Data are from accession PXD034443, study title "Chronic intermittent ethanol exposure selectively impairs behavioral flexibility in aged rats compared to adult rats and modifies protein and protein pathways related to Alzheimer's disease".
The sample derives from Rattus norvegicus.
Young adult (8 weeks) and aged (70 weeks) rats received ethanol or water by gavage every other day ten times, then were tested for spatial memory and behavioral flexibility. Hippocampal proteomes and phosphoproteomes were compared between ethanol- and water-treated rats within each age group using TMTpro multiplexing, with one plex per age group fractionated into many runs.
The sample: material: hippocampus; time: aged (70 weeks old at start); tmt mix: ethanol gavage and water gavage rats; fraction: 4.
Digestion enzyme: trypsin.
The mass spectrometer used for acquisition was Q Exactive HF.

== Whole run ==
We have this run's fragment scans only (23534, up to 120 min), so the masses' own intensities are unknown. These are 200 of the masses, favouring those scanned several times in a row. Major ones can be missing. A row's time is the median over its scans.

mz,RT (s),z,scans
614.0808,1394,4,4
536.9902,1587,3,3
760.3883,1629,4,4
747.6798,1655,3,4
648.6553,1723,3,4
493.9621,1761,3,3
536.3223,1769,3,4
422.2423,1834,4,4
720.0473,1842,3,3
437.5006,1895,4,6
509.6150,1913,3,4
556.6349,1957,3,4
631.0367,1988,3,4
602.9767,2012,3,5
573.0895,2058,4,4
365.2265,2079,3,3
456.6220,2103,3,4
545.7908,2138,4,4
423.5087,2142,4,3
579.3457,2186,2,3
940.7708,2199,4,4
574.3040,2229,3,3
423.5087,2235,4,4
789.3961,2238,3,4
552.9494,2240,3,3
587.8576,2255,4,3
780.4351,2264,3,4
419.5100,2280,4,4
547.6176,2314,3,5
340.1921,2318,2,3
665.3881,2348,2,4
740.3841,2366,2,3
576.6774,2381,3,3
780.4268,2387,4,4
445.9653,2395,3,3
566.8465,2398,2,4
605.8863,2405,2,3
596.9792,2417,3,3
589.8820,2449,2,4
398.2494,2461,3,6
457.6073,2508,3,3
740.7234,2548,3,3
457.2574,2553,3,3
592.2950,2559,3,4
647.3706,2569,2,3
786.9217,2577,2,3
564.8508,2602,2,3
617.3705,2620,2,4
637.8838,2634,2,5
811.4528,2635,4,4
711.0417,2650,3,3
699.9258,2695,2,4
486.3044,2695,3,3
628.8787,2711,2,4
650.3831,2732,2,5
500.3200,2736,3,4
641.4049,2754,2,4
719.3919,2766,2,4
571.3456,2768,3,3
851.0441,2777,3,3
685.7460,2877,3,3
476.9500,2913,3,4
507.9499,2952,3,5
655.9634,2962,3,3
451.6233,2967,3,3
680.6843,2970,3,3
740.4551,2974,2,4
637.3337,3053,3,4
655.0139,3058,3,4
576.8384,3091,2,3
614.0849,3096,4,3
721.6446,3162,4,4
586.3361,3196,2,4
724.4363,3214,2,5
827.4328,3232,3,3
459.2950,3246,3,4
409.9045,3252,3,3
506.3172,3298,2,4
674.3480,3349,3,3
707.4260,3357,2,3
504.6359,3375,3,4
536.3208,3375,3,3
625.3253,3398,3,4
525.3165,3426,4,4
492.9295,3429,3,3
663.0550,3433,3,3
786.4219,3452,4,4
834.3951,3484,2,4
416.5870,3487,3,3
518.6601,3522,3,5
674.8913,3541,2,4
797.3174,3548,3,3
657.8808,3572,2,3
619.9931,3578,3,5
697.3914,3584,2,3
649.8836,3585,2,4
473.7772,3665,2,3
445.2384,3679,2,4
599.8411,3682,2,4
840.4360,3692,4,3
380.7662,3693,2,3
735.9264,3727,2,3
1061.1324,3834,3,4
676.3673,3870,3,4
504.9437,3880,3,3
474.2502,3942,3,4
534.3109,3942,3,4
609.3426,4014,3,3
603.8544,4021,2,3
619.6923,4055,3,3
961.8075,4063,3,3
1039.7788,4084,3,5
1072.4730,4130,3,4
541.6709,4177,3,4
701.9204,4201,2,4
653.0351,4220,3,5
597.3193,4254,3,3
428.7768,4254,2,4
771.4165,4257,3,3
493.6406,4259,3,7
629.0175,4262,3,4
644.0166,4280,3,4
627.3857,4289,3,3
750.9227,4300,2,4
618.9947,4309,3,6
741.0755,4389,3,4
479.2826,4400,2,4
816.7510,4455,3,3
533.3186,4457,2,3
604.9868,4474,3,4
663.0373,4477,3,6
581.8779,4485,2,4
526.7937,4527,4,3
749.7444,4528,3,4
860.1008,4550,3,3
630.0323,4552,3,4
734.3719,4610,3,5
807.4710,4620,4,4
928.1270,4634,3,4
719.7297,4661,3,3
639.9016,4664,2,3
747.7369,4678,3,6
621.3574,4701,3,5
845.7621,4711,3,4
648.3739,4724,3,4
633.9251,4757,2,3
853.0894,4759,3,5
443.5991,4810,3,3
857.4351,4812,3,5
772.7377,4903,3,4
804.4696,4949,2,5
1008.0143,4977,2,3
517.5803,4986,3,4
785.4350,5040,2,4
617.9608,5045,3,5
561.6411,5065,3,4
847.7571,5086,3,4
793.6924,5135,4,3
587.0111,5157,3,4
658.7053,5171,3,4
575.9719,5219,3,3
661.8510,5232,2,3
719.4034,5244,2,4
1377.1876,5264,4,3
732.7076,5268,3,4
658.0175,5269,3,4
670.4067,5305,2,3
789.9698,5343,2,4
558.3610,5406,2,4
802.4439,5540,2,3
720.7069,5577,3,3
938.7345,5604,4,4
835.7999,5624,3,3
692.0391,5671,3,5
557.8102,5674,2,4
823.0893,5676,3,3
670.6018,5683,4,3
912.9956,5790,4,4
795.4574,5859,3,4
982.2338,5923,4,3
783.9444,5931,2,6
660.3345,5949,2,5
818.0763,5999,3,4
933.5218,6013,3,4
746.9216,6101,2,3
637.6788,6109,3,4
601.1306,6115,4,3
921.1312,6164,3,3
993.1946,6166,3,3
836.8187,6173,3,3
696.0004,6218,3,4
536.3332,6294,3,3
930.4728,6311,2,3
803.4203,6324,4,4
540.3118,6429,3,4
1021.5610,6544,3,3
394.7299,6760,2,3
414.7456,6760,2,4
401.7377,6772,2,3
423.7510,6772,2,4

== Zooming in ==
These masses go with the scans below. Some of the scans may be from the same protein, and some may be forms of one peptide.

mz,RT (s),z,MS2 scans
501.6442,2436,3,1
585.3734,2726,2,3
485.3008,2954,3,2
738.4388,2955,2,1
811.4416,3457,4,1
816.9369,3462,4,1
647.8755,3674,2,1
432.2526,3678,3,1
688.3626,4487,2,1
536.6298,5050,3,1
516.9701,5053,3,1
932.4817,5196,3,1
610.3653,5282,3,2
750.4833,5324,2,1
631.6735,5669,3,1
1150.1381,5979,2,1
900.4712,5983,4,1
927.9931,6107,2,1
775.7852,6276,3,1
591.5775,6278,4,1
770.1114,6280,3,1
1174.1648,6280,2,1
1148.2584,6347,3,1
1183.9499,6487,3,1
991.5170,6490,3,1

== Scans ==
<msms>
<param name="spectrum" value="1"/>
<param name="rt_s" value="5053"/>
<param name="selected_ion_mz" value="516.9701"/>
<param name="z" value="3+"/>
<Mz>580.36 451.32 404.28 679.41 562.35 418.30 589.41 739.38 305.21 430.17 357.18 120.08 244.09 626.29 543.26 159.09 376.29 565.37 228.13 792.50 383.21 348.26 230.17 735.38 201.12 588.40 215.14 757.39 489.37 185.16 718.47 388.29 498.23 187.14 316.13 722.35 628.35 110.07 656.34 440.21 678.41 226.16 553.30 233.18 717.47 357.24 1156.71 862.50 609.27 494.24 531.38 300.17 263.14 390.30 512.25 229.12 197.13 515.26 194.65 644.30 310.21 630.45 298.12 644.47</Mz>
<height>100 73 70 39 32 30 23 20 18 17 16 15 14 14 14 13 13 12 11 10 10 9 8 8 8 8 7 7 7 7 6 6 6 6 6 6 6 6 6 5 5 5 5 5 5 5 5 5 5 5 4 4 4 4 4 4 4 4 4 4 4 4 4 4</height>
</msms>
Rank 1: INEWLTLVEK[TMTpro]
Assignment confidence: confident
From: Cytoplasmic dynein 1 heavy chain 1 (Dync1h1, P38650)
Peak identities:
y2+ 580.36
y1+ 451.32
y2-H2O+ 562.35
b6-H2O+ 739.38
tag ion 305.21
int(NEW) 430.17
b3+ 357.18
b4+ 543.26
immonium W 159.09
b2+ 228.13
b6+ 757.39
a5+ 628.35
b5+ 656.34
y1++ 226.16
a4+ 515.26

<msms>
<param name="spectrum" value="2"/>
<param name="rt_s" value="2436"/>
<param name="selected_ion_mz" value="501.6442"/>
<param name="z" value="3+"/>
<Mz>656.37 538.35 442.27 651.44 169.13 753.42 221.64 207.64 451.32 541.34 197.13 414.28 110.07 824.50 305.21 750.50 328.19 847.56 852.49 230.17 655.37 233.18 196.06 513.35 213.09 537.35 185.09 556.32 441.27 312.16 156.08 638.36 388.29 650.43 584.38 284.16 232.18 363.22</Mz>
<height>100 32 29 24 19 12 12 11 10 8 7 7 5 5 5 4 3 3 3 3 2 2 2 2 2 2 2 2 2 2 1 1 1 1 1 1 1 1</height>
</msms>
Rank 1: [TMTpro]-HVDPVISK[TMTpro]
Assignment confidence: confident
From: Microtubule-associated protein 7 (Map7, A0ABK0L9L9)
Peak identities:
b3+ 656.37
y2+ 538.35
b1+ 442.27
y3+ 651.44
int(PV-CO) 169.13
b4+ 753.42
b1++ 221.64
y1+ 451.32
b2+ 541.34
int(PV) 197.13
a1+ 414.28
immonium H 110.07
a5+ 824.50
tag ion 305.21
y4+ 750.50
y5+ 847.56
b5+ 852.49
a2+ 513.35
int(DP) 213.09
int(DP-CO) 185.09
int(VDP) 312.16
b3-H2O+ 638.36

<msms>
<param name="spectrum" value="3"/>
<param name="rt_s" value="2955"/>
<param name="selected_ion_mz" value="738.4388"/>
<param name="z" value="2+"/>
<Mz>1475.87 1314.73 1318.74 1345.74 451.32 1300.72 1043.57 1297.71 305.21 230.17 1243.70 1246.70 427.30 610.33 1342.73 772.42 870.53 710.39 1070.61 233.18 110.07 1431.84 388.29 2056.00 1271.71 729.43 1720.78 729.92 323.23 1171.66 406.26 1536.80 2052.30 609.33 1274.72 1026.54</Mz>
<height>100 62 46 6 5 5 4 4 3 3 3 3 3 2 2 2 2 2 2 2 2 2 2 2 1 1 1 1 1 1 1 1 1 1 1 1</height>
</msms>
Rank 1: none found

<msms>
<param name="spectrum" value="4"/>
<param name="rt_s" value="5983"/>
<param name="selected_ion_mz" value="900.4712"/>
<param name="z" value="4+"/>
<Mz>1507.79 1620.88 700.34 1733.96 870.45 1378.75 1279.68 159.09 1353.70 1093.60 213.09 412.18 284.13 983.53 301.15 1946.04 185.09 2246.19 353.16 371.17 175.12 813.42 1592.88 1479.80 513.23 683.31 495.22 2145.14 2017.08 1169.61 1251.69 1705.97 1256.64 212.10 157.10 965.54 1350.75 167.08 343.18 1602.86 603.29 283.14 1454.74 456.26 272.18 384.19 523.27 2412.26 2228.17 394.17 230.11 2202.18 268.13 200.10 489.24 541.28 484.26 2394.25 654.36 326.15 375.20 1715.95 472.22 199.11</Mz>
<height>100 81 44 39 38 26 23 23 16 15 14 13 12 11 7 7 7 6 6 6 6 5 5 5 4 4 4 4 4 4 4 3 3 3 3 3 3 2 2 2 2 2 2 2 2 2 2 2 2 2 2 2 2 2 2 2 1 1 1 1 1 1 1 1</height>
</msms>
Rank 1: [TMTpro]-REEFVQWVELLPDAQTPSWLGLPNNAER
Assignment confidence: confident
From: Cytoplasmic dynein 1 heavy chain 1 (Dync1h1, P38650)
Peak identities:
b9+ 1507.79
b10+ 1620.88
y6+ 700.34
b11+ 1733.96
y8+ 870.45
b8+ 1378.75
b7+ 1279.68
immonium W 159.09
y12+ 1353.70
b6+ 1093.60
int(PD) 213.09
int(PDAQ) 412.18
int(PDA) 284.13
y9+ 983.53
int(AQT) 301.15
b13+ 1946.04
int(PS) 185.09
b16+ 2246.19
int(PSW-H2O) 353.16
int(PSW) 371.17
y1+ 175.12
y7+ 813.42
a10+ 1592.88
a9+ 1479.80
int(PDAQT) 513.23
y6-NH3+ 683.31
b15+ 2145.14
b14+ 2017.08
y10+ 1169.61
a7+ 1251.69
a11+ 1705.97
y11+ 1256.64
int(PN) 212.10
int(PS-CO) 157.10
b5+ 965.54
a8+ 1350.75
int(PS-H2O) 167.08
b10-H2O+ 1602.86
y5+ 603.29
int(AQT-H2O) 283.14
y13+ 1454.74
b18-H2O+ 2412.26
b16-H2O+ 2228.17
int(QT) 230.11
int(AQ) 200.10
y4+ 489.24
int(PSWLG) 541.28
int(PSWL) 484.26
int(PSWLGL) 654.36
int(PNN) 326.15
y3+ 375.20
b11-H2O+ 1715.95
y4-NH3+ 472.22
int(TP) 199.11

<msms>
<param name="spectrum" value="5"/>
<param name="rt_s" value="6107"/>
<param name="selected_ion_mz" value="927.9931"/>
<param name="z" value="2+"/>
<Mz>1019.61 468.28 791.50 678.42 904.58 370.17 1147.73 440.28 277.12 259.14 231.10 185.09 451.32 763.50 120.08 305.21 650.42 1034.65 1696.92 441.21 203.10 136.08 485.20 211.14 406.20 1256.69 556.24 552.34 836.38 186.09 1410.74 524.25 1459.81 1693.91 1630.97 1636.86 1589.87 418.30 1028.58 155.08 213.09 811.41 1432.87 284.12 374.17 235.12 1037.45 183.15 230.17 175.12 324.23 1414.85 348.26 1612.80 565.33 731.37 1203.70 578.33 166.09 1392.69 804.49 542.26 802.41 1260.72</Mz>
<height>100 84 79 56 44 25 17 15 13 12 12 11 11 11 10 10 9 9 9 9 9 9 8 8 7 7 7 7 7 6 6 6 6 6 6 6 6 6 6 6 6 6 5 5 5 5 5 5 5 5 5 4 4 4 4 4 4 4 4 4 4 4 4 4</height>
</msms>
Rank 1: [TMTpro]-YPLIIDPSGQATEF
Assignment confidence: confident
From: Cytoplasmic dynein 1 heavy chain 1 (Dync1h1, P38650)
Peak identities:
b6+ 1019.61
b1+ 468.28
b4+ 791.50
b3+ 678.42
b5+ 904.58
int(PSGQ) 370.17
a1+ 440.28
y2-H2O+ 277.12
int(TE) 231.10
int(PS) 185.09
a4+ 763.50
immonium F 120.08
tag ion 305.21
a3+ 650.42
int(PSGQA) 441.21
int(TE-CO) 203.10
immonium Y 136.08
int(PL) 211.14
int(PLIID) 552.34
y8+ 836.38
int(GQ) 186.09
b11+ 1459.81
int(DP) 213.09
int(PL-CO) 183.15
int(PLI) 324.23
b2+ 565.33
b8+ 1203.70
y1+ 166.09
int(PSGQAT) 542.26
b9+ 1260.72

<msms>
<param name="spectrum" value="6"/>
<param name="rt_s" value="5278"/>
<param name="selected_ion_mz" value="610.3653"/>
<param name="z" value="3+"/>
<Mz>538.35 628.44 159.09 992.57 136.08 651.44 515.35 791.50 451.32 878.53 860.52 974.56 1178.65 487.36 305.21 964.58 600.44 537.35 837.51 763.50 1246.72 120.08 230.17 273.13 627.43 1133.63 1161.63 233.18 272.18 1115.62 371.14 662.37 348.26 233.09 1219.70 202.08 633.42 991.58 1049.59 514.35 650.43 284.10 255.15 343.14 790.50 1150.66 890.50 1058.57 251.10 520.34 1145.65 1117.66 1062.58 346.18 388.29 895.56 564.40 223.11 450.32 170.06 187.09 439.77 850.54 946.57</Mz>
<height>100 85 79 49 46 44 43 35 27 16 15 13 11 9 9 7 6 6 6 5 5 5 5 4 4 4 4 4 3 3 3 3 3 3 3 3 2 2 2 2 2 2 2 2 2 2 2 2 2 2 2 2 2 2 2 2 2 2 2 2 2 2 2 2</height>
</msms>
Rank 1: [TMTpro]-PILYSNWLSK[TMTpro]
Assignment confidence: confident
From: Cytoplasmic dynein 1 heavy chain 1 (Dync1h1, P38650)
Peak identities:
y2+ 538.35
b3+ 628.44
immonium W 159.09
b6+ 992.57
immonium Y 136.08
y3+ 651.44
b2+ 515.35
b4+ 791.50
y1+ 451.32
b5+ 878.53
b5-H2O+ 860.52
b6-H2O+ 974.56
b7+ 1178.65
a2+ 487.36
tag ion 305.21
a6+ 964.58
a3+ 600.44
y4+ 837.51
a4+ 763.50
b7-NH3+ 1161.63
int(YS-H2O) 233.09
int(SN) 202.08
y3-H2O+ 633.42
a7+ 1150.66
int(YS) 251.10
y2-H2O+ 520.34
int(YS-CO) 223.11
a5+ 850.54

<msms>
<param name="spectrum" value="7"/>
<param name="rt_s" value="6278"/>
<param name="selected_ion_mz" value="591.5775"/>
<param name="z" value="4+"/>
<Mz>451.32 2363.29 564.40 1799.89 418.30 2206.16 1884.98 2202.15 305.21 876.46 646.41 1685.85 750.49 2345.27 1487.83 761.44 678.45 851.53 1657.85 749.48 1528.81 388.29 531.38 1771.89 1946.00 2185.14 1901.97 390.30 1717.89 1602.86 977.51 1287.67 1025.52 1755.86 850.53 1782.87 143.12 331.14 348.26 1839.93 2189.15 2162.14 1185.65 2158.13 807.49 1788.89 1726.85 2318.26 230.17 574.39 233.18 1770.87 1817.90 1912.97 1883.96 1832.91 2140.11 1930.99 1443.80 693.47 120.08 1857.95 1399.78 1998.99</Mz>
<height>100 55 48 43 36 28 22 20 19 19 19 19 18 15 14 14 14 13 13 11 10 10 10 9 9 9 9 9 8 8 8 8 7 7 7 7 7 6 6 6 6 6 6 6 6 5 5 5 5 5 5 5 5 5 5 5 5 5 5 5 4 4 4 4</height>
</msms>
Rank 1: [TMTpro]-ILDDDTIITTLENLK[TMTpro] + a calcium ion in place of two protons (+37.947 Da) (site open)
Assignment confidence: probable
From: Cytoplasmic dynein 1 heavy chain 1 (Dync1h1, P38650)
Peak identities:
y1+ 451.32
parent+ 2363.29
y2+ 564.40
b13+ 1799.89
b1+ 418.30
a14+ 1884.98
tag ion 305.21
b5+ 876.46
b3+ 646.41
b12+ 1685.85
y10+ 1487.83
b4+ 761.44
y3+ 678.45
a12+ 1657.85
b2+ 531.38
a13+ 1771.89
y14+ 1946.00
a1+ 390.30
y12+ 1717.89
y11+ 1602.86
b6+ 977.51
b13-NH3+ 1782.87
b14+ 1912.97
y13+ 1832.91

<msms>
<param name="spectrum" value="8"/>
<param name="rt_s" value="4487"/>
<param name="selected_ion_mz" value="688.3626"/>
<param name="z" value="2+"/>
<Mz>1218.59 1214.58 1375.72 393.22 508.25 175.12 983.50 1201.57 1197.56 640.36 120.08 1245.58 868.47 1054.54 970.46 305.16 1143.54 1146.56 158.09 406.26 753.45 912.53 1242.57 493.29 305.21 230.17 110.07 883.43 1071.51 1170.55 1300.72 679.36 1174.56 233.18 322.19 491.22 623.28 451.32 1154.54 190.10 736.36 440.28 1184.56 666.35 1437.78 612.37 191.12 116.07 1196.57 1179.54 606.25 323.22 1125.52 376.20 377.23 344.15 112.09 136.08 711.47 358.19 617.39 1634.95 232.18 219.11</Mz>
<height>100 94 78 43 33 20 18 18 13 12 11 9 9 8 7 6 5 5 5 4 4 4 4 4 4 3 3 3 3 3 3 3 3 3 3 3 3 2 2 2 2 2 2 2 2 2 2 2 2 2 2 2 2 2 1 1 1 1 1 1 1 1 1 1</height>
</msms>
Rank 1: [TMTpro]-TSFLDDAFR
Assignment confidence: confident
From: Cytoplasmic dynein 1 heavy chain 1 (Dync1h1, P38650)
Peak identities:
parent+ 1375.72
y3+ 393.22
y4+ 508.25
y1+ 175.12
b6+ 983.50
b3+ 640.36
immonium F 120.08
b5+ 868.47
b7+ 1054.54
y8+ 970.46
y2-NH3+ 305.16
y1-NH3+ 158.09
b1+ 406.26
b4+ 753.45
b2+ 493.29
tag ion 305.21
y7+ 883.43
parent-H2O++ 679.36
y2+ 322.19
y4-NH3+ 491.22
y5+ 623.28
y6+ 736.36
a3+ 612.37
y5-NH3+ 606.25
y3-NH3+ 376.20
int(LDD) 344.15
immonium R-NH3 112.09

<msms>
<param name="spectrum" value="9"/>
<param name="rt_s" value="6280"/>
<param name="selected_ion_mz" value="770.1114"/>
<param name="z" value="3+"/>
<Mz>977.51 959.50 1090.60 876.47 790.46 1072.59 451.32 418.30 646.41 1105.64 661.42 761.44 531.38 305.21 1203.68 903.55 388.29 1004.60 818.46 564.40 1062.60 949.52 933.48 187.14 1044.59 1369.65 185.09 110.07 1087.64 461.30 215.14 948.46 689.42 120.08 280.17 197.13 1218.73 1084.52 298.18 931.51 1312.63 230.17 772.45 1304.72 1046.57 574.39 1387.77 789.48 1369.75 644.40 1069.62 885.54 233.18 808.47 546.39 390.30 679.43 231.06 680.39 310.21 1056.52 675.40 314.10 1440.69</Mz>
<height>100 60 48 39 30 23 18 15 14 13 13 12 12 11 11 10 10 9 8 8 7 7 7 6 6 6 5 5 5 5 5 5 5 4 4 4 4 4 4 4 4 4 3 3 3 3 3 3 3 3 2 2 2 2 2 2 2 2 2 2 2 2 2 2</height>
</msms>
Compared with scan 7, this peptide measures about 54.97 Da lighter. Recurring here: that scan's b1+, b2+, b3+, b4+, b5+, b6+, y1+ and y2+.
Rank 1: [TMTpro]-ILDDDTIITTLEN[Ammonia-loss]LK[TMTpro]
Assignment confidence: likely
From: Cytoplasmic dynein 1 heavy chain 1 (Dync1h1, P38650), if the peptide is right
Peak identities:
b6+ 977.51
b6-H2O+ 959.50
b7+ 1090.60
b5+ 876.47
y4+ 790.46
b7-H2O+ 1072.59
y1+ 451.32
b1+ 418.30
b3+ 646.41
y7+ 1105.64
y3+ 661.42
b4+ 761.44
b2+ 531.38
tag ion 305.21
b8+ 1203.68
y5+ 903.55
y6+ 1004.60
y2+ 564.40
a7+ 1062.60
a6+ 949.52
int(TI-CO) 187.14
y7-H2O+ 1087.64
int(TI) 215.14
int(TI-H2O) 197.13
y8+ 1218.73
y4-H2O+ 772.45
b9+ 1304.72
b10-H2O+ 1387.77
y3-NH3+ 644.40
y5-H2O+ 885.54
y2-H2O+ 546.39
a1+ 390.30
int(DD) 231.06

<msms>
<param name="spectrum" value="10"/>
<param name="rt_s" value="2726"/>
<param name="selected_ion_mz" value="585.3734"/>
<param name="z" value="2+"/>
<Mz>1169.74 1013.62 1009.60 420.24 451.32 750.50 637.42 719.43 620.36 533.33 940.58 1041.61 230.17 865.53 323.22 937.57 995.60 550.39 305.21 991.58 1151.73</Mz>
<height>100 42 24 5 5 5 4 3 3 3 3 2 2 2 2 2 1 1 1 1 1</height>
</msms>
Rank 1: unknown

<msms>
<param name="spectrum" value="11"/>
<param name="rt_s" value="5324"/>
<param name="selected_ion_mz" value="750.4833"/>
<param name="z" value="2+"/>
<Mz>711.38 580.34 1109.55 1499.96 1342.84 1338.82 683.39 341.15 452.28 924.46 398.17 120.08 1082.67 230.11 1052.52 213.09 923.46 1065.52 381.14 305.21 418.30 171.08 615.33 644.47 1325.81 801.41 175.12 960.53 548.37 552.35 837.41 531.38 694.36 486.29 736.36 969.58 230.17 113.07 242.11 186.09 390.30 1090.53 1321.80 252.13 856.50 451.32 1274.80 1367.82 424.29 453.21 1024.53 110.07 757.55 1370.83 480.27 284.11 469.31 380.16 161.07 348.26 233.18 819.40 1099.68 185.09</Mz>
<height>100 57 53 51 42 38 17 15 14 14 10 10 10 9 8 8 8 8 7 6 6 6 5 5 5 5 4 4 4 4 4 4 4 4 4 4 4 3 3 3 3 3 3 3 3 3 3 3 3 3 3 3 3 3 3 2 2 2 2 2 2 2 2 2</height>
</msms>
Rank 1: [TMTpro]-ILILNNNLLR
Assignment confidence: probable
From: SLIT and NTRK-like family, member 1 (Slitrk1, D3Z8D8)
Peak identities:
parent+ 1499.96
y9+ 1082.67
tag ion 305.21
b1+ 418.30
b3+ 644.47
y1+ 175.12
b2+ 531.38
y8+ 969.58
a1+ 390.30
y7+ 856.50
b4+ 757.55
b7+ 1099.68

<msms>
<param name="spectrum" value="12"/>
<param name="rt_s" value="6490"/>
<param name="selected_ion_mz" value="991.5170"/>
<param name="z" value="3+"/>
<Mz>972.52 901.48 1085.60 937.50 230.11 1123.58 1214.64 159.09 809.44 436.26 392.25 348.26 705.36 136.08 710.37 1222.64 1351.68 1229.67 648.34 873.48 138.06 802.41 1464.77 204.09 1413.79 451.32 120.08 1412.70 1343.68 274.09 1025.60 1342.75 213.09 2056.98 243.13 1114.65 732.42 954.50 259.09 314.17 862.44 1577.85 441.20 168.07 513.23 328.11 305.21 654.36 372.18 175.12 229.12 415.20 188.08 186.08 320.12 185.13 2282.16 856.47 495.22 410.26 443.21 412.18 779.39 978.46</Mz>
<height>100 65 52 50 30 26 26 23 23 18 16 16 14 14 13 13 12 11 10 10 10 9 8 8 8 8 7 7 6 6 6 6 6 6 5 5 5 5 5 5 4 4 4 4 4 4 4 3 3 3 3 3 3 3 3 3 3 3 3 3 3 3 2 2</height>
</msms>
Rank 1: [TMTpro]-EEFVQWVELLPDAQTPSWLGLPN
Assignment confidence: probable
From: Cytoplasmic dynein 1 heavy chain 1 (Dync1h1, P38650)
Peak identities:
b5+ 937.50
y2+ 230.11
b6+ 1123.58
immonium W 159.09
b4+ 809.44
b3+ 710.37
b7+ 1222.64
b8+ 1351.68
b9+ 1464.77
immonium F 120.08
y2-NH3+ 213.09
b10+ 1577.85
int(PDAQT) 513.23
tag ion 305.21
int(PSWLGL) 654.36
int(WVE) 415.20
int(PDAQ) 412.18

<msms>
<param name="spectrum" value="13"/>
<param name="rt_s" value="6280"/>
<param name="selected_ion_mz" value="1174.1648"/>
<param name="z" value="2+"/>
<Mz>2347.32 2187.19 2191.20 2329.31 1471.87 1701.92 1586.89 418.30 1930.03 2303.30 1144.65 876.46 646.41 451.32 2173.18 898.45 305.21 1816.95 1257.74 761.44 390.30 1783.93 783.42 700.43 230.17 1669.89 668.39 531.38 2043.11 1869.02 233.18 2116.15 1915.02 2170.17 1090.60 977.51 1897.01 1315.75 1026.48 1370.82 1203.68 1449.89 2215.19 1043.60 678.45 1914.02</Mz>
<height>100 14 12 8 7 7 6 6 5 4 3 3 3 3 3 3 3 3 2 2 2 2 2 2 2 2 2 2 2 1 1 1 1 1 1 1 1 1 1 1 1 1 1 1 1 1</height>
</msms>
Relative to scan 7, this peptide measures about 15.97 Da lighter. Shared peaks include scan 7's b1+, b2+, b3+, b4+, b5+, b6+, y1+ and y3+. Shifted by that mass: that scan's b12+ to 1669.89, b13+ to 1783.93, b14+ to 1897.01, y10+ to 1471.87, y11+ to 1586.89.
Rank 1: [TMTpro]-ILDDDTIITTLENLK[TMTpro] plus a sodium ion in place of a proton (+21.982 Da), site not determined
Assignment confidence: probable
From: Cytoplasmic dynein 1 heavy chain 1 (Dync1h1, P38650)
Peak identities:
parent+ 2347.32
y10+ 1471.87
y12+ 1701.92
y11+ 1586.89
b1+ 418.30
y14+ 1930.03
y7+ 1144.65
b5+ 876.46
b3+ 646.41
y1+ 451.32
tag ion 305.21
y13+ 1816.95
y8+ 1257.74
b4+ 761.44
a1+ 390.30
b13+ 1783.93
b12+ 1669.89
b2+ 531.38
a14+ 1869.02
b7+ 1090.60
b6+ 977.51
b14+ 1897.01
y9+ 1370.82
b8+ 1203.68
y6+ 1043.60
y3+ 678.45

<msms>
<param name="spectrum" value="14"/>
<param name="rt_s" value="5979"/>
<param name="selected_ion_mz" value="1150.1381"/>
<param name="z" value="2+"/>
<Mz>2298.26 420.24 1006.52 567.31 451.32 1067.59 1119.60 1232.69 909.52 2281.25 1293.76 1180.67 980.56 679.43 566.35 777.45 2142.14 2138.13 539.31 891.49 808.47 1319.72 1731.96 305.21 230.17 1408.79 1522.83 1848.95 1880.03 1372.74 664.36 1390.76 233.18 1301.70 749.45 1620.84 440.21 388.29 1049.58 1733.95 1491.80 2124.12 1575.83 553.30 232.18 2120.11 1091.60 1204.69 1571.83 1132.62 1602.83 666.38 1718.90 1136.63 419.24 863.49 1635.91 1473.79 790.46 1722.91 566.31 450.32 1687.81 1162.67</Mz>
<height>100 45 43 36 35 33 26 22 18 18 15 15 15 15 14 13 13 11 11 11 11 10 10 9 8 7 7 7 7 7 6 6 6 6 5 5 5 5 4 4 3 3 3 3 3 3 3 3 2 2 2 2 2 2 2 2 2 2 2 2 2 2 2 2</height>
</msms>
Rank 1: [TMTpro]-DFPLNDLLSATELDK[TMTpro]
Assignment confidence: confident
From: Cytoplasmic dynein 1 heavy chain 1 (Dync1h1, P38650)
Peak identities:
b1+ 420.24
b6+ 1006.52
b2+ 567.31
y1+ 451.32
y7+ 1067.59
b7+ 1119.60
b8+ 1232.69
y5+ 909.52
y9+ 1293.76
y8+ 1180.67
y6+ 980.56
y3+ 679.43
y2+ 566.35
b4+ 777.45
a2+ 539.31
b5+ 891.49
y4+ 808.47
b9+ 1319.72
tag ion 305.21
y10+ 1408.79
y11+ 1522.83
b14+ 1848.95
y14+ 1880.03
b10-H2O+ 1372.74
b3+ 664.36
b10+ 1390.76
b9-H2O+ 1301.70
a4+ 749.45
b12+ 1620.84
int(PLND) 440.21
y7-H2O+ 1049.58
b11+ 1491.80
int(PLNDL) 553.30
a7+ 1091.60
a8+ 1204.69
b12-H2O+ 1602.83
int(PLNDLL) 666.38
a5+ 863.49
y12+ 1635.91
b11-H2O+ 1473.79
y4-H2O+ 790.46
y8-H2O+ 1162.67

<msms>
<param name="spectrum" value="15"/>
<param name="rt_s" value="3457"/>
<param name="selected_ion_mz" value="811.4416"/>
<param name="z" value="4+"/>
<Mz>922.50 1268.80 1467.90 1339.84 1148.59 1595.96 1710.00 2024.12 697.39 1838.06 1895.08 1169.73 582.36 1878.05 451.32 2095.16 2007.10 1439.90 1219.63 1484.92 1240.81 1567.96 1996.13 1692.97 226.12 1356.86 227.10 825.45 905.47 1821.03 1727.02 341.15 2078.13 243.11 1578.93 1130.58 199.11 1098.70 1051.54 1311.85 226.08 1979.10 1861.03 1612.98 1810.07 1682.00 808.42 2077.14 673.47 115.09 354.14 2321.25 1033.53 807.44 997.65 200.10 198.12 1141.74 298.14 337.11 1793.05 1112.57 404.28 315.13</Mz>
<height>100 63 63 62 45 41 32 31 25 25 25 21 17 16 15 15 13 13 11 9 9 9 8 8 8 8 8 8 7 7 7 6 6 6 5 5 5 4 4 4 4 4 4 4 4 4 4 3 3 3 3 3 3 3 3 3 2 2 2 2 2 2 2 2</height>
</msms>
Rank 1: [TMTpro]-VLRPQVTAVAQQNQGEAPEPQDMK[TMTpro]
Assignment confidence: confident
From: Cytoplasmic dynein 1 heavy chain 1 (Dync1h1, P38650)
Peak identities:
y5+ 922.50
b9+ 1268.80
b11+ 1467.90
b10+ 1339.84
y7+ 1148.59
b12+ 1595.96
b13+ 1710.00
b16+ 2024.12
y3+ 697.39
b14+ 1838.06
b15+ 1895.08
b8+ 1169.73
y2+ 582.36
b15-NH3+ 1878.05
y1+ 451.32
b17+ 2095.16
b16-NH3+ 2007.10
a11+ 1439.90
y8+ 1219.63
a9+ 1240.81
a12+ 1567.96
a16+ 1996.13
b13-NH3+ 1692.97
int(PQ) 226.12
int(PE) 227.10
y4+ 825.45
y5-NH3+ 905.47
b14-NH3+ 1821.03
int(PQD) 341.15
b17-NH3+ 2078.13
int(QN) 243.11
b12-NH3+ 1578.93
y7-H2O+ 1130.58
int(PE-CO) 199.11
b7+ 1098.70
y6+ 1051.54
a10+ 1311.85
a14+ 1810.07
a13+ 1682.00
y4-NH3+ 808.42
b17-H2O+ 2077.14
b3+ 673.47
b19+ 2321.25
y6-H2O+ 1033.53
y4-H2O+ 807.44
b6+ 997.65
int(AQ) 200.10
int(PQ-CO) 198.12
a8+ 1141.74
int(EAP) 298.14
b1+ 404.28
int(QGE) 315.13

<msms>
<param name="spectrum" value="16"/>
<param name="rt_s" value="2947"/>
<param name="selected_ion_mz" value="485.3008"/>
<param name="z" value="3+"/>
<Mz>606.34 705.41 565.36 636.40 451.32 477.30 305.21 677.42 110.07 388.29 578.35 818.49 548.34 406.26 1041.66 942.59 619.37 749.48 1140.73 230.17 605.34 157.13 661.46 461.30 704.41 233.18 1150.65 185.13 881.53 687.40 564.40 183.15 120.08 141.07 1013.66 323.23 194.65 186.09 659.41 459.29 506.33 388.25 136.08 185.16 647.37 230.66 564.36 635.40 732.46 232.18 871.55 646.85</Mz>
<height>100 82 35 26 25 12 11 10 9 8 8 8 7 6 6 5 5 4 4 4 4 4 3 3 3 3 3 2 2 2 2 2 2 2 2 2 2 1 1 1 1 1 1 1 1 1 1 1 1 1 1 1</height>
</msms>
Rank 1: [TMTpro]-TAEVLANK[TMTpro]
Assignment confidence: confident
From: Cytoplasmic dynein 1 heavy chain 1 (Dync1h1, P38650)
Peak identities:
b3+ 606.34
b4+ 705.41
y2+ 565.36
y3+ 636.40
y1+ 451.32
b2+ 477.30
tag ion 305.21
a4+ 677.42
a3+ 578.35
b5+ 818.49
y2-NH3+ 548.34
b1+ 406.26
y3-NH3+ 619.37
y4+ 749.48
int(LA-CO) 157.13
int(LA) 185.13
b4-H2O+ 687.40
int(AN) 186.09
b2-H2O+ 459.29
y4-NH3+ 732.46

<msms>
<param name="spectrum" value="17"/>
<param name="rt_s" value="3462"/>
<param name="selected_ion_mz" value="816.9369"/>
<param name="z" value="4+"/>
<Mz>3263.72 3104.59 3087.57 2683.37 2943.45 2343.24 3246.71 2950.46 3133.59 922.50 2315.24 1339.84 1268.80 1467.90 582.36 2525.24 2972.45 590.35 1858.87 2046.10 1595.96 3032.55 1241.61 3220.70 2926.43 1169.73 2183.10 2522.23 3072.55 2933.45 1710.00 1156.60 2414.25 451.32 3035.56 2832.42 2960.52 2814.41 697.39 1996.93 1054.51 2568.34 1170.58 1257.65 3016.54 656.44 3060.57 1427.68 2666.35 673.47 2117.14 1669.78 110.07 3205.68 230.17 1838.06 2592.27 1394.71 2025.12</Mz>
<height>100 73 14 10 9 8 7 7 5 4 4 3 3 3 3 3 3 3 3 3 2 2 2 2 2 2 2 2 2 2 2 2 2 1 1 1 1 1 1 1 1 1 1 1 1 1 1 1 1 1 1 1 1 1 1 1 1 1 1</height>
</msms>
Against scan 15, this peptide measures about 21.98 Da heavier. Shared peaks include that scan's b11+, b12+, b13+, b14+, y1+, y2+, y3+ and y5+. Shifted by that mass: scan 15's b19+ to 2343.24, y7+ to 1170.58, y8+ to 1241.61.
Rank 1: [TMTpro]-VLRPQVTAVAQQNQGEAPEPQDMK[TMTpro], carrying a sodium ion in place of a proton (+21.982 Da) at an undetermined site
Assignment confidence: probable
From: Cytoplasmic dynein 1 heavy chain 1 (Dync1h1, P38650)
Peak identities:
b22+ 2683.37
b19+ 2343.24
y5+ 922.50
a19+ 2315.24
b10+ 1339.84
b9+ 1268.80
b11+ 1467.90
y2+ 582.36
b12+ 1595.96
y8+ 1241.61
b8+ 1169.73
b13+ 1710.00
y1+ 451.32
b23+ 2814.41
y3+ 697.39
y15+ 1996.93
b21+ 2568.34
y7+ 1170.58
b3-NH3+ 656.44
y10+ 1427.68
b22-NH3+ 2666.35
b3+ 673.47
y12+ 1669.78
b14+ 1838.06
y21+ 2592.27

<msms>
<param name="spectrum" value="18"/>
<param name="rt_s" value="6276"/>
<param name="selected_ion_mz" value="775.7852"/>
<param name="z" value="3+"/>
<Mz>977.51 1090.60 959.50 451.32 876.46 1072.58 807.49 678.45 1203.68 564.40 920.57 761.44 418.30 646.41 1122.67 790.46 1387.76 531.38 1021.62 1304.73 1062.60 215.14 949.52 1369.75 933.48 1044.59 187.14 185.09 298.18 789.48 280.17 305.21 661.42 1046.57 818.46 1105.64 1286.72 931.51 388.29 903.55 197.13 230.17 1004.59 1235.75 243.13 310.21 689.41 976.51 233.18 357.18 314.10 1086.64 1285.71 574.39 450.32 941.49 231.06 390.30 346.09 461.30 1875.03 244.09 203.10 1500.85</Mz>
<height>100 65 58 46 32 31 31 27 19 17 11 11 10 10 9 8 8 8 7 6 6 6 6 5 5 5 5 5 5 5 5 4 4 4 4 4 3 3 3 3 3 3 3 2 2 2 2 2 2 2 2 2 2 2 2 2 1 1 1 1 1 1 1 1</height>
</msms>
Relative to scan 13, the neutral mass is about 21.98 Da lighter. Shared peaks include scan 13's b3+, b4+, b5+, b6+, b7+, b8+, y1+ and y3+. Moved by the same mass: scan 13's b14+ to 1875.03, y6+ to 1021.62, y7+ to 1122.67, y8+ to 1235.75.
Rank 1: [TMTpro]-ILDDDTIITTLENLK[TMTpro]
Assignment confidence: confident
From: Cytoplasmic dynein 1 heavy chain 1 (Dync1h1, P38650)
Peak identities:
b6+ 977.51
b7+ 1090.60
b6-H2O+ 959.50
y1+ 451.32
b5+ 876.46
b7-H2O+ 1072.58
y4+ 807.49
y3+ 678.45
b8+ 1203.68
y2+ 564.40
y5+ 920.57
b4+ 761.44
b1+ 418.30
b3+ 646.41
y7+ 1122.67
y4-NH3+ 790.46
b10-H2O+ 1387.76
b2+ 531.38
y6+ 1021.62
b9+ 1304.73
a7+ 1062.60
int(TI) 215.14
a6+ 949.52
int(TI-CO) 187.14
int(TT-H2O) 185.09
y4-H2O+ 789.48
tag ion 305.21
y3-NH3+ 661.42
y7-NH3+ 1105.64
b9-H2O+ 1286.72
y5-NH3+ 903.55
int(TI-H2O) 197.13
y6-NH3+ 1004.59
y8+ 1235.75
int(LE) 243.13
int(LEN) 357.18
int(DD) 231.06
a1+ 390.30
int(DDD) 346.09
b14+ 1875.03
int(EN) 244.09
int(TT) 203.10
b11-H2O+ 1500.85

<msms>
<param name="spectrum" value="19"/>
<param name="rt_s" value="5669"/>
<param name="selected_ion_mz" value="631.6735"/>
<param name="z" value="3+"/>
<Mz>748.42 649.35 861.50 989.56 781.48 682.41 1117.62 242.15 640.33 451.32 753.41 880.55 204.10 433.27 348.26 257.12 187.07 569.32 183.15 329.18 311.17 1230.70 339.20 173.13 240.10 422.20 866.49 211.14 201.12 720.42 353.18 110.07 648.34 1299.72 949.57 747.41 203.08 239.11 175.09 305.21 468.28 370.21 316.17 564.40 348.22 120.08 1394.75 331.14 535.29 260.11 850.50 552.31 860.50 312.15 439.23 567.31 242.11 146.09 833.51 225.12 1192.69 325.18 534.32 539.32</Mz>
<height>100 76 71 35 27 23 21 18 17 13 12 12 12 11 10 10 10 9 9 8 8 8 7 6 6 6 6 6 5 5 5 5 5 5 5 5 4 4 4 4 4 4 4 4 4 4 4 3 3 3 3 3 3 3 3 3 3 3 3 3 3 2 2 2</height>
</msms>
Rank 1: [TMTpro]-QTDVLQQLSIQMAN
Assignment confidence: confident
From: Cytoplasmic dynein 1 heavy chain 1 (Dync1h1, P38650)
Peak identities:
b4+ 748.42
b3+ 649.35
b5+ 861.50
b6+ 989.56
b7+ 1117.62
int(LQ) 242.15
y2+ 204.10
b1+ 433.27
int(QQ) 257.12
y2-NH3+ 187.07
int(QLS) 329.18
int(QLS-H2O) 311.17
b8+ 1230.70
int(LS-CO) 173.13
int(LS) 201.12
a4+ 720.42
b9-H2O+ 1299.72
int(MA) 203.08
int(MA-CO) 175.09
tag ion 305.21
int(LQQ) 370.21
int(QMA) 331.14
int(QM) 260.11
a5+ 833.51
b2+ 534.32

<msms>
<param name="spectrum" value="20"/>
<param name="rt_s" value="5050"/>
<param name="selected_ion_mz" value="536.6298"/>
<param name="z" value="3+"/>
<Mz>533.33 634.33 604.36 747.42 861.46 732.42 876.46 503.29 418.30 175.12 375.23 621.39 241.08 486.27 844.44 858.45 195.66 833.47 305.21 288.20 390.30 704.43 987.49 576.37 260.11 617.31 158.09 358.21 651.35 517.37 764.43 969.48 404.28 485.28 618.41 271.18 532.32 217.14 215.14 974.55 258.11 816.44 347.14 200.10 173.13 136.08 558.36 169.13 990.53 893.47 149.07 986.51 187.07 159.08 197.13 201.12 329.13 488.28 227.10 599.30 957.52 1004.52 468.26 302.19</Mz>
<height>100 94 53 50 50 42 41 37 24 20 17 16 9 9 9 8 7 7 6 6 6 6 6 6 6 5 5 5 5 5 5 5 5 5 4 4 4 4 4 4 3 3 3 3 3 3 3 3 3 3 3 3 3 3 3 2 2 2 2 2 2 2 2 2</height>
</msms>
Rank 1: [TMTpro]-IDAQEIMQSLR
Assignment confidence: confident
From: Mitochondrial adenyl nucleotide antiporter SLC25A25 (Slc25a25, Q8K3P6)
Peak identities:
b2+ 533.33
y5+ 634.33
b3+ 604.36
y6+ 747.42
b5+ 861.46
b4+ 732.42
y7+ 876.46
y4+ 503.29
b1+ 418.30
y1+ 175.12
y3+ 375.23
y4-NH3+ 486.27
b5-NH3+ 844.44
y7-H2O+ 858.45
a5+ 833.47
tag ion 305.21
y2+ 288.20
a1+ 390.30
a4+ 704.43
y8-NH3+ 987.49
a3+ 576.37
int(MQ) 260.11
y5-NH3+ 617.31
y1-NH3+ 158.09
y3-NH3+ 358.21
y4-H2O+ 485.28
y2-NH3+ 271.18
b6+ 974.55
int(QE) 258.11
int(MQS) 347.14
int(AQ) 200.10
int(SL-CO) 173.13
y8-H2O+ 986.51
int(DA) 187.07
int(DA-CO) 159.08
int(SL) 201.12
int(MQS-H2O) 329.13
b6-NH3+ 957.52
y8+ 1004.52

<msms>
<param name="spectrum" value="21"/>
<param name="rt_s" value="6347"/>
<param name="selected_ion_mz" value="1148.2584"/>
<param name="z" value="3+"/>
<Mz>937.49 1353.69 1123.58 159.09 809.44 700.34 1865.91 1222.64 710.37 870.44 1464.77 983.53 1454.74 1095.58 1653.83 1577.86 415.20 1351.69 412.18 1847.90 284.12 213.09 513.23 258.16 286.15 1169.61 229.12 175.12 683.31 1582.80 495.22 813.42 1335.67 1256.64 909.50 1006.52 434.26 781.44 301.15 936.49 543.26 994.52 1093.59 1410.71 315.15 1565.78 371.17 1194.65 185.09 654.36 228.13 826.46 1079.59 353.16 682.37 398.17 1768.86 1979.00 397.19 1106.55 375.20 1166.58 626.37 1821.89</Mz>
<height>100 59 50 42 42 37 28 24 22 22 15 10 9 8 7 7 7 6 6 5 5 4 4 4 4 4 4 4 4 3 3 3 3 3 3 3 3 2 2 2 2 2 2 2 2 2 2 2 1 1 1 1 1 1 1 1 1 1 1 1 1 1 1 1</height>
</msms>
Relative to scan 4, the neutral mass is about 156.10 Da lighter. The peaks in common include scan 4's y6+, y7+, y8+, y9+, y10+, y11+, y12+ and y13+. Moved by the same mass: that scan's b5+ to 809.44 (b4+ here), b6+ to 937.49 (b5+ here), b7+ to 1123.58 (b6+ here), b8+ to 1222.64 (b7+ here), b9+ to 1351.69 (b8+ here).
Rank 1: [TMTpro]-EEFVQWVELLPDAQTPSWLGLPNNAER
Assignment confidence: confident
From: Cytoplasmic dynein 1 heavy chain 1 (Dync1h1, P38650)
Peak identities:
b5+ 937.49
y12+ 1353.69
b6+ 1123.58
immonium W 159.09
b4+ 809.44
y6+ 700.34
y17+ 1865.91
b7+ 1222.64
b3+ 710.37
y8+ 870.44
b9+ 1464.77
y9+ 983.53
y13+ 1454.74
a6+ 1095.58
y15+ 1653.83
b10+ 1577.86
int(WVE) 415.20
b8+ 1351.69
int(PDAQ) 412.18
y17-H2O+ 1847.90
int(PDA) 284.12
int(PD) 213.09
int(PDAQT) 513.23
y2-H2O+ 286.15
y10+ 1169.61
int(VE) 229.12
y1+ 175.12
y6-NH3+ 683.31
y14+ 1582.80
y7+ 813.42
y12-H2O+ 1335.67
y11+ 1256.64
a5+ 909.50
b1+ 434.26
a4+ 781.44
int(AQT) 301.15
int(QWVE) 543.26
int(QW) 315.15
y14-NH3+ 1565.78
int(PSW) 371.17
a7+ 1194.65
int(PS) 185.09
int(PSWLGL) 654.36
int(VQ) 228.13
int(PSW-H2O) 353.16
a3+ 682.37
y16+ 1768.86
y18+ 1979.00
int(PNNA) 397.19
b6-NH3+ 1106.55
y3+ 375.20

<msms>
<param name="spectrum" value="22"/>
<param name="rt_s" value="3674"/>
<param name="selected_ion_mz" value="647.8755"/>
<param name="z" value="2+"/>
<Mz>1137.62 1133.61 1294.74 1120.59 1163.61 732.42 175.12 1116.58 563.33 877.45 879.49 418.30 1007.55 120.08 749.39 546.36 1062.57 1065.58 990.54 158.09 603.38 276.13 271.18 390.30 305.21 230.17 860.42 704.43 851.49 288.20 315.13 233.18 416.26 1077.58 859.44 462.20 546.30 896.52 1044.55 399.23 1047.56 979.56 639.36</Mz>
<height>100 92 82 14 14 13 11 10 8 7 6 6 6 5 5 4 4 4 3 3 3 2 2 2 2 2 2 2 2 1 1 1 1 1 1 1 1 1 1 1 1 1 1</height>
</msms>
Rank 1: [TMTpro]-LQGEFQLR
Assignment confidence: confident
From: Cytoplasmic dynein 1 heavy chain 1 (Dync1h1, P38650)
Peak identities:
parent+ 1294.74
b4+ 732.42
y1+ 175.12
y4+ 563.33
y7+ 877.45
b5+ 879.49
b1+ 418.30
b6+ 1007.55
immonium F 120.08
y6+ 749.39
b2+ 546.36
y1-NH3+ 158.09
b3+ 603.38
y2-NH3+ 271.18
a1+ 390.30
tag ion 305.21
y7-NH3+ 860.42
a4+ 704.43
a5+ 851.49
y2+ 288.20
int(QGE) 315.13
y3+ 416.26
y7-H2O+ 859.44
int(QGEF) 462.20
y4-NH3+ 546.30
y3-NH3+ 399.23
a6+ 979.56
parent-NH3++ 639.36

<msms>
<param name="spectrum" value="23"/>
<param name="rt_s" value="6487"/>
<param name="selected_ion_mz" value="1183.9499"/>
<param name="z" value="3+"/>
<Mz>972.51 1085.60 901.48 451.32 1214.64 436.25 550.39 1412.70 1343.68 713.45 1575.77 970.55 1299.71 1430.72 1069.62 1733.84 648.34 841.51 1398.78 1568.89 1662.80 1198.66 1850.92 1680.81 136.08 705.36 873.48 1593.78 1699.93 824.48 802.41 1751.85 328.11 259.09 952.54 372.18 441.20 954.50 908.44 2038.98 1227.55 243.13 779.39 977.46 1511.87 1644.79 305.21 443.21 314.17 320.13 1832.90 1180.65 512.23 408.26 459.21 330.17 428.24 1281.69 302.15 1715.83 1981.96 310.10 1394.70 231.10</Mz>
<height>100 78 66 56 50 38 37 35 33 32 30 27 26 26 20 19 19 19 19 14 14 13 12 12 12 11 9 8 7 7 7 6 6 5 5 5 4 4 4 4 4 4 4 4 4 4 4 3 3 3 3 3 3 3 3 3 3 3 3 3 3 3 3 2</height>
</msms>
Rank 1: [TMTpro]-MPDGPVALEESYSAVMGIVTEVEQYVK[TMTpro]
Assignment confidence: confident
From: a variant or close relative of Cytoplasmic dynein 1 heavy chain 1 (Dync1h1, P38650)
Peak identities:
b7+ 972.51
b8+ 1085.60
b6+ 901.48
y1+ 451.32
b9+ 1214.64
b1+ 436.25
y2+ 550.39
b11-H2O+ 1412.70
b10+ 1343.68
y3+ 713.45
b12-H2O+ 1575.77
y5+ 970.55
y8+ 1299.71
b11+ 1430.72
y6+ 1069.62
b14-H2O+ 1733.84
b3+ 648.34
y4+ 841.51
y9+ 1398.78
y11+ 1568.89
b13-H2O+ 1662.80
y7+ 1198.66
b15+ 1850.92
b13+ 1680.81
immonium Y 136.08
b4+ 705.36
a6+ 873.48
b12+ 1593.78
y12+ 1699.93
y4-NH3+ 824.48
b5+ 802.41
b14+ 1751.85
int(EE) 259.09
y5-H2O+ 952.54
int(LEE) 372.18
b7-H2O+ 954.50
b17+ 2038.98
int(LE) 243.13
y10+ 1511.87
tag ion 305.21
int(ALEE) 443.21
int(ALE) 314.17
b15-H2O+ 1832.90
y7-H2O+ 1180.65
a1+ 408.26
int(LEES) 459.21
int(VTE) 330.17
y8-H2O+ 1281.69
int(AVM) 302.15
b16+ 1981.96
int(TE) 231.10

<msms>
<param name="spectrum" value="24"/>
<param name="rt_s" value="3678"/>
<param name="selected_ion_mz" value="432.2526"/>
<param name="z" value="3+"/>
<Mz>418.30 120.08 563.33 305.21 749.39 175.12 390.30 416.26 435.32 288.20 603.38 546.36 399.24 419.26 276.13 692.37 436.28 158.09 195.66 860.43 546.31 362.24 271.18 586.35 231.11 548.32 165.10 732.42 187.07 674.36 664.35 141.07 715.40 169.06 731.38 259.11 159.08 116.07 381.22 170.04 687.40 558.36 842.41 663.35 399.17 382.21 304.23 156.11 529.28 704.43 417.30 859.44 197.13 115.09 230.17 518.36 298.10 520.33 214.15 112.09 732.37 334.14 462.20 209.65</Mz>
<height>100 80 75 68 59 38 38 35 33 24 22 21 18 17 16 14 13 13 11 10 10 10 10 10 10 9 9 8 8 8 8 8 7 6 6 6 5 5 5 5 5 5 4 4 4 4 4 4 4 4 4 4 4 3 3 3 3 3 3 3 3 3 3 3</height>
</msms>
Same neutral mass as scan 22, at another charge and at about the same time. The peaks in common include scan 22's b2+, b3+, b4+, y1+, y2+, y3+, y4+ and y6+.
Rank 1: [TMTpro]-LQGEFQLR
Assignment confidence: confident
From: Cytoplasmic dynein 1 heavy chain 1 (Dync1h1, P38650)
Peak identities:
b1+ 418.30
immonium F 120.08
y4+ 563.33
tag ion 305.21
y6+ 749.39
y1+ 175.12
a1+ 390.30
y3+ 416.26
y2+ 288.20
b3+ 603.38
b2+ 546.36
y3-NH3+ 399.24
int(FQ) 276.13
y5+ 692.37
y1-NH3+ 158.09
y7-NH3+ 860.43
y4-NH3+ 546.31
y2-NH3+ 271.18
b3-NH3+ 586.35
b4+ 732.42
int(GE) 187.07
y5-H2O+ 674.36
b4-NH3+ 715.40
int(GE-H2O) 169.06
y6-H2O+ 731.38
int(GE-CO) 159.08
a4+ 704.43
y7-H2O+ 859.44
a2+ 518.36
immonium R-NH3 112.09
y6-NH3+ 732.37
int(GEF) 334.14
int(QGEF) 462.20

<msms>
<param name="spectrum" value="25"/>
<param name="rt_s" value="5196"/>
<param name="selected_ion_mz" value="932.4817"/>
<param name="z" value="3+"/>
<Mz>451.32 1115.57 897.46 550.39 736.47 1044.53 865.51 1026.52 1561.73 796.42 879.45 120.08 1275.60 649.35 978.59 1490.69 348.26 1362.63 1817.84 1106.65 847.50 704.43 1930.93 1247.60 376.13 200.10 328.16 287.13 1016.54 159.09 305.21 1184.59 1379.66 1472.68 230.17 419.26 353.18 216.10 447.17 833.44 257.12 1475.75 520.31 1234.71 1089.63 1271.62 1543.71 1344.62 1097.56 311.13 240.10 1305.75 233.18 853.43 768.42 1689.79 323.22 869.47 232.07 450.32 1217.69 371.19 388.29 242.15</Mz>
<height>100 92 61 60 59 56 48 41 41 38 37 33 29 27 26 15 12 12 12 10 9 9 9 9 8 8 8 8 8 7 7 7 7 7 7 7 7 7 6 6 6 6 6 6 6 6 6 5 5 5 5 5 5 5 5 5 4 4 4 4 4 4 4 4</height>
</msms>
Rank 1: [TMTpro]-NTEFTFAC[Carbamidomethyl]SQAQQLEWVK[TMTpro]
Assignment confidence: confident
From: Alpha-mannosidase 2C1 (Man2c1, P21139)
Peak identities:
y1+ 451.32
b7+ 1115.57
b5+ 897.46
y2+ 550.39
y3+ 736.47
b6+ 1044.53
y4+ 865.51
b6-H2O+ 1026.52
b11+ 1561.73
b4+ 796.42
b5-H2O+ 879.45
immonium F 120.08
b8+ 1275.60
b3+ 649.35
y5+ 978.59
b10+ 1490.69
b9+ 1362.63
b13+ 1817.84
y6+ 1106.65
y4-H2O+ 847.50
b14+ 1930.93
a8+ 1247.60
int(C[Carbamidomethyl]SQ) 376.13
int(QA) 200.10
int(QAQ) 328.16
int(SQA) 287.13
a6+ 1016.54
immonium W 159.09
tag ion 305.21
b10-H2O+ 1472.68
b1+ 419.26
int(QLE-H2O) 353.18
int(SQ) 216.10
int(AC[Carbamidomethyl]SQ) 447.17
int(QQ) 257.12
b2+ 520.31
y7+ 1234.71
y6-NH3+ 1089.63
b11-H2O+ 1543.71
b9-H2O+ 1344.62
b7-H2O+ 1097.56
y8+ 1305.75
a4+ 768.42
b12+ 1689.79
a5+ 869.47
int(AC[Carbamidomethyl]) 232.07
y7-NH3+ 1217.69
int(QLE) 371.19
int(QL) 242.15

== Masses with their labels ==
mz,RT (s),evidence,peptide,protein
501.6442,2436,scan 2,[TMTpro]-HVDPVISK[TMTpro],Map7
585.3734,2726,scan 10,unlabelled,-
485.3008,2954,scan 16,[TMTpro]-TAEVLANK[TMTpro],Dync1h1
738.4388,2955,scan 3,unlabelled,-
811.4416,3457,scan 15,[TMTpro]-VLRPQVTAVAQQNQGEAPEPQDMK[TMTpro],Dync1h1
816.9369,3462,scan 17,"[TMTpro]-VLRPQVTAVAQQNQGEAPEPQDMK[TMTpro] plus a sodium ion in place of a proton (+21.982 Da), site not determined",Dync1h1
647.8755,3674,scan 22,[TMTpro]-LQGEFQLR,Dync1h1
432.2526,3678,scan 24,[TMTpro]-LQGEFQLR,Dync1h1
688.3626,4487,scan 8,[TMTpro]-TSFLDDAFR,Dync1h1
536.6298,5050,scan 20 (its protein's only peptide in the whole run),[TMTpro]-IDAQEIMQSLR,Slc25a25 (rests on one peptide)
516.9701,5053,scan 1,INEWLTLVEK[TMTpro],Dync1h1
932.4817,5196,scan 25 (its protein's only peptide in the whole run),[TMTpro]-NTEFTFAC[Carbamidomethyl]SQAQQLEWVK[TMTpro],Man2c1 (rests on one peptide)
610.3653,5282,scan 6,[TMTpro]-PILYSNWLSK[TMTpro],Dync1h1
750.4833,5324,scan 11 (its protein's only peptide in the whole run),[TMTpro]-ILILNNNLLR,Slitrk1 (rests on one peptide)
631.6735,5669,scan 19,[TMTpro]-QTDVLQQLSIQMAN,Dync1h1
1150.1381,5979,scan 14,[TMTpro]-DFPLNDLLSATELDK[TMTpro],Dync1h1
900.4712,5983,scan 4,[TMTpro]-REEFVQWVELLPDAQTPSWLGLPNNAER,Dync1h1
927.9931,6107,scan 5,[TMTpro]-YPLIIDPSGQATEF,Dync1h1
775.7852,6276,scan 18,[TMTpro]-ILDDDTIITTLENLK[TMTpro],Dync1h1
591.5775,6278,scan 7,[TMTpro]-ILDDDTIITTLENLK[TMTpro] with a calcium ion in place of two protons (+37.947 Da); the site is not settled,Dync1h1
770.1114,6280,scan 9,[TMTpro]-ILDDDTIITTLEN[Ammonia-loss]LK[TMTpro] (uncertain),"Dync1h1, if the peptide is right"
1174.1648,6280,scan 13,"[TMTpro]-ILDDDTIITTLENLK[TMTpro], carrying a sodium ion in place of a proton (+21.982 Da) at an undetermined site",Dync1h1
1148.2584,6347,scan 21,[TMTpro]-EEFVQWVELLPDAQTPSWLGLPNNAER,Dync1h1
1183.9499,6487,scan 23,[TMTpro]-MPDGPVALEESYSAVMGIVTEVEQYVK[TMTpro],a variant or close relative of Dync1h1
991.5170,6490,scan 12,[TMTpro]-EEFVQWVELLPDAQTPSWLGLPN,Dync1h1

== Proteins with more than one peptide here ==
- Scans 1, 4, 5, 6, 7, 8, 12, 13, 14, 15, 16, 17, 18, 19, 21, 22, 23 and 24: 14 peptides of Cytoplasmic dynein 1 heavy chain 1 (Dync1h1, P38650) or of its close relatives. Scan 9 may belong here too.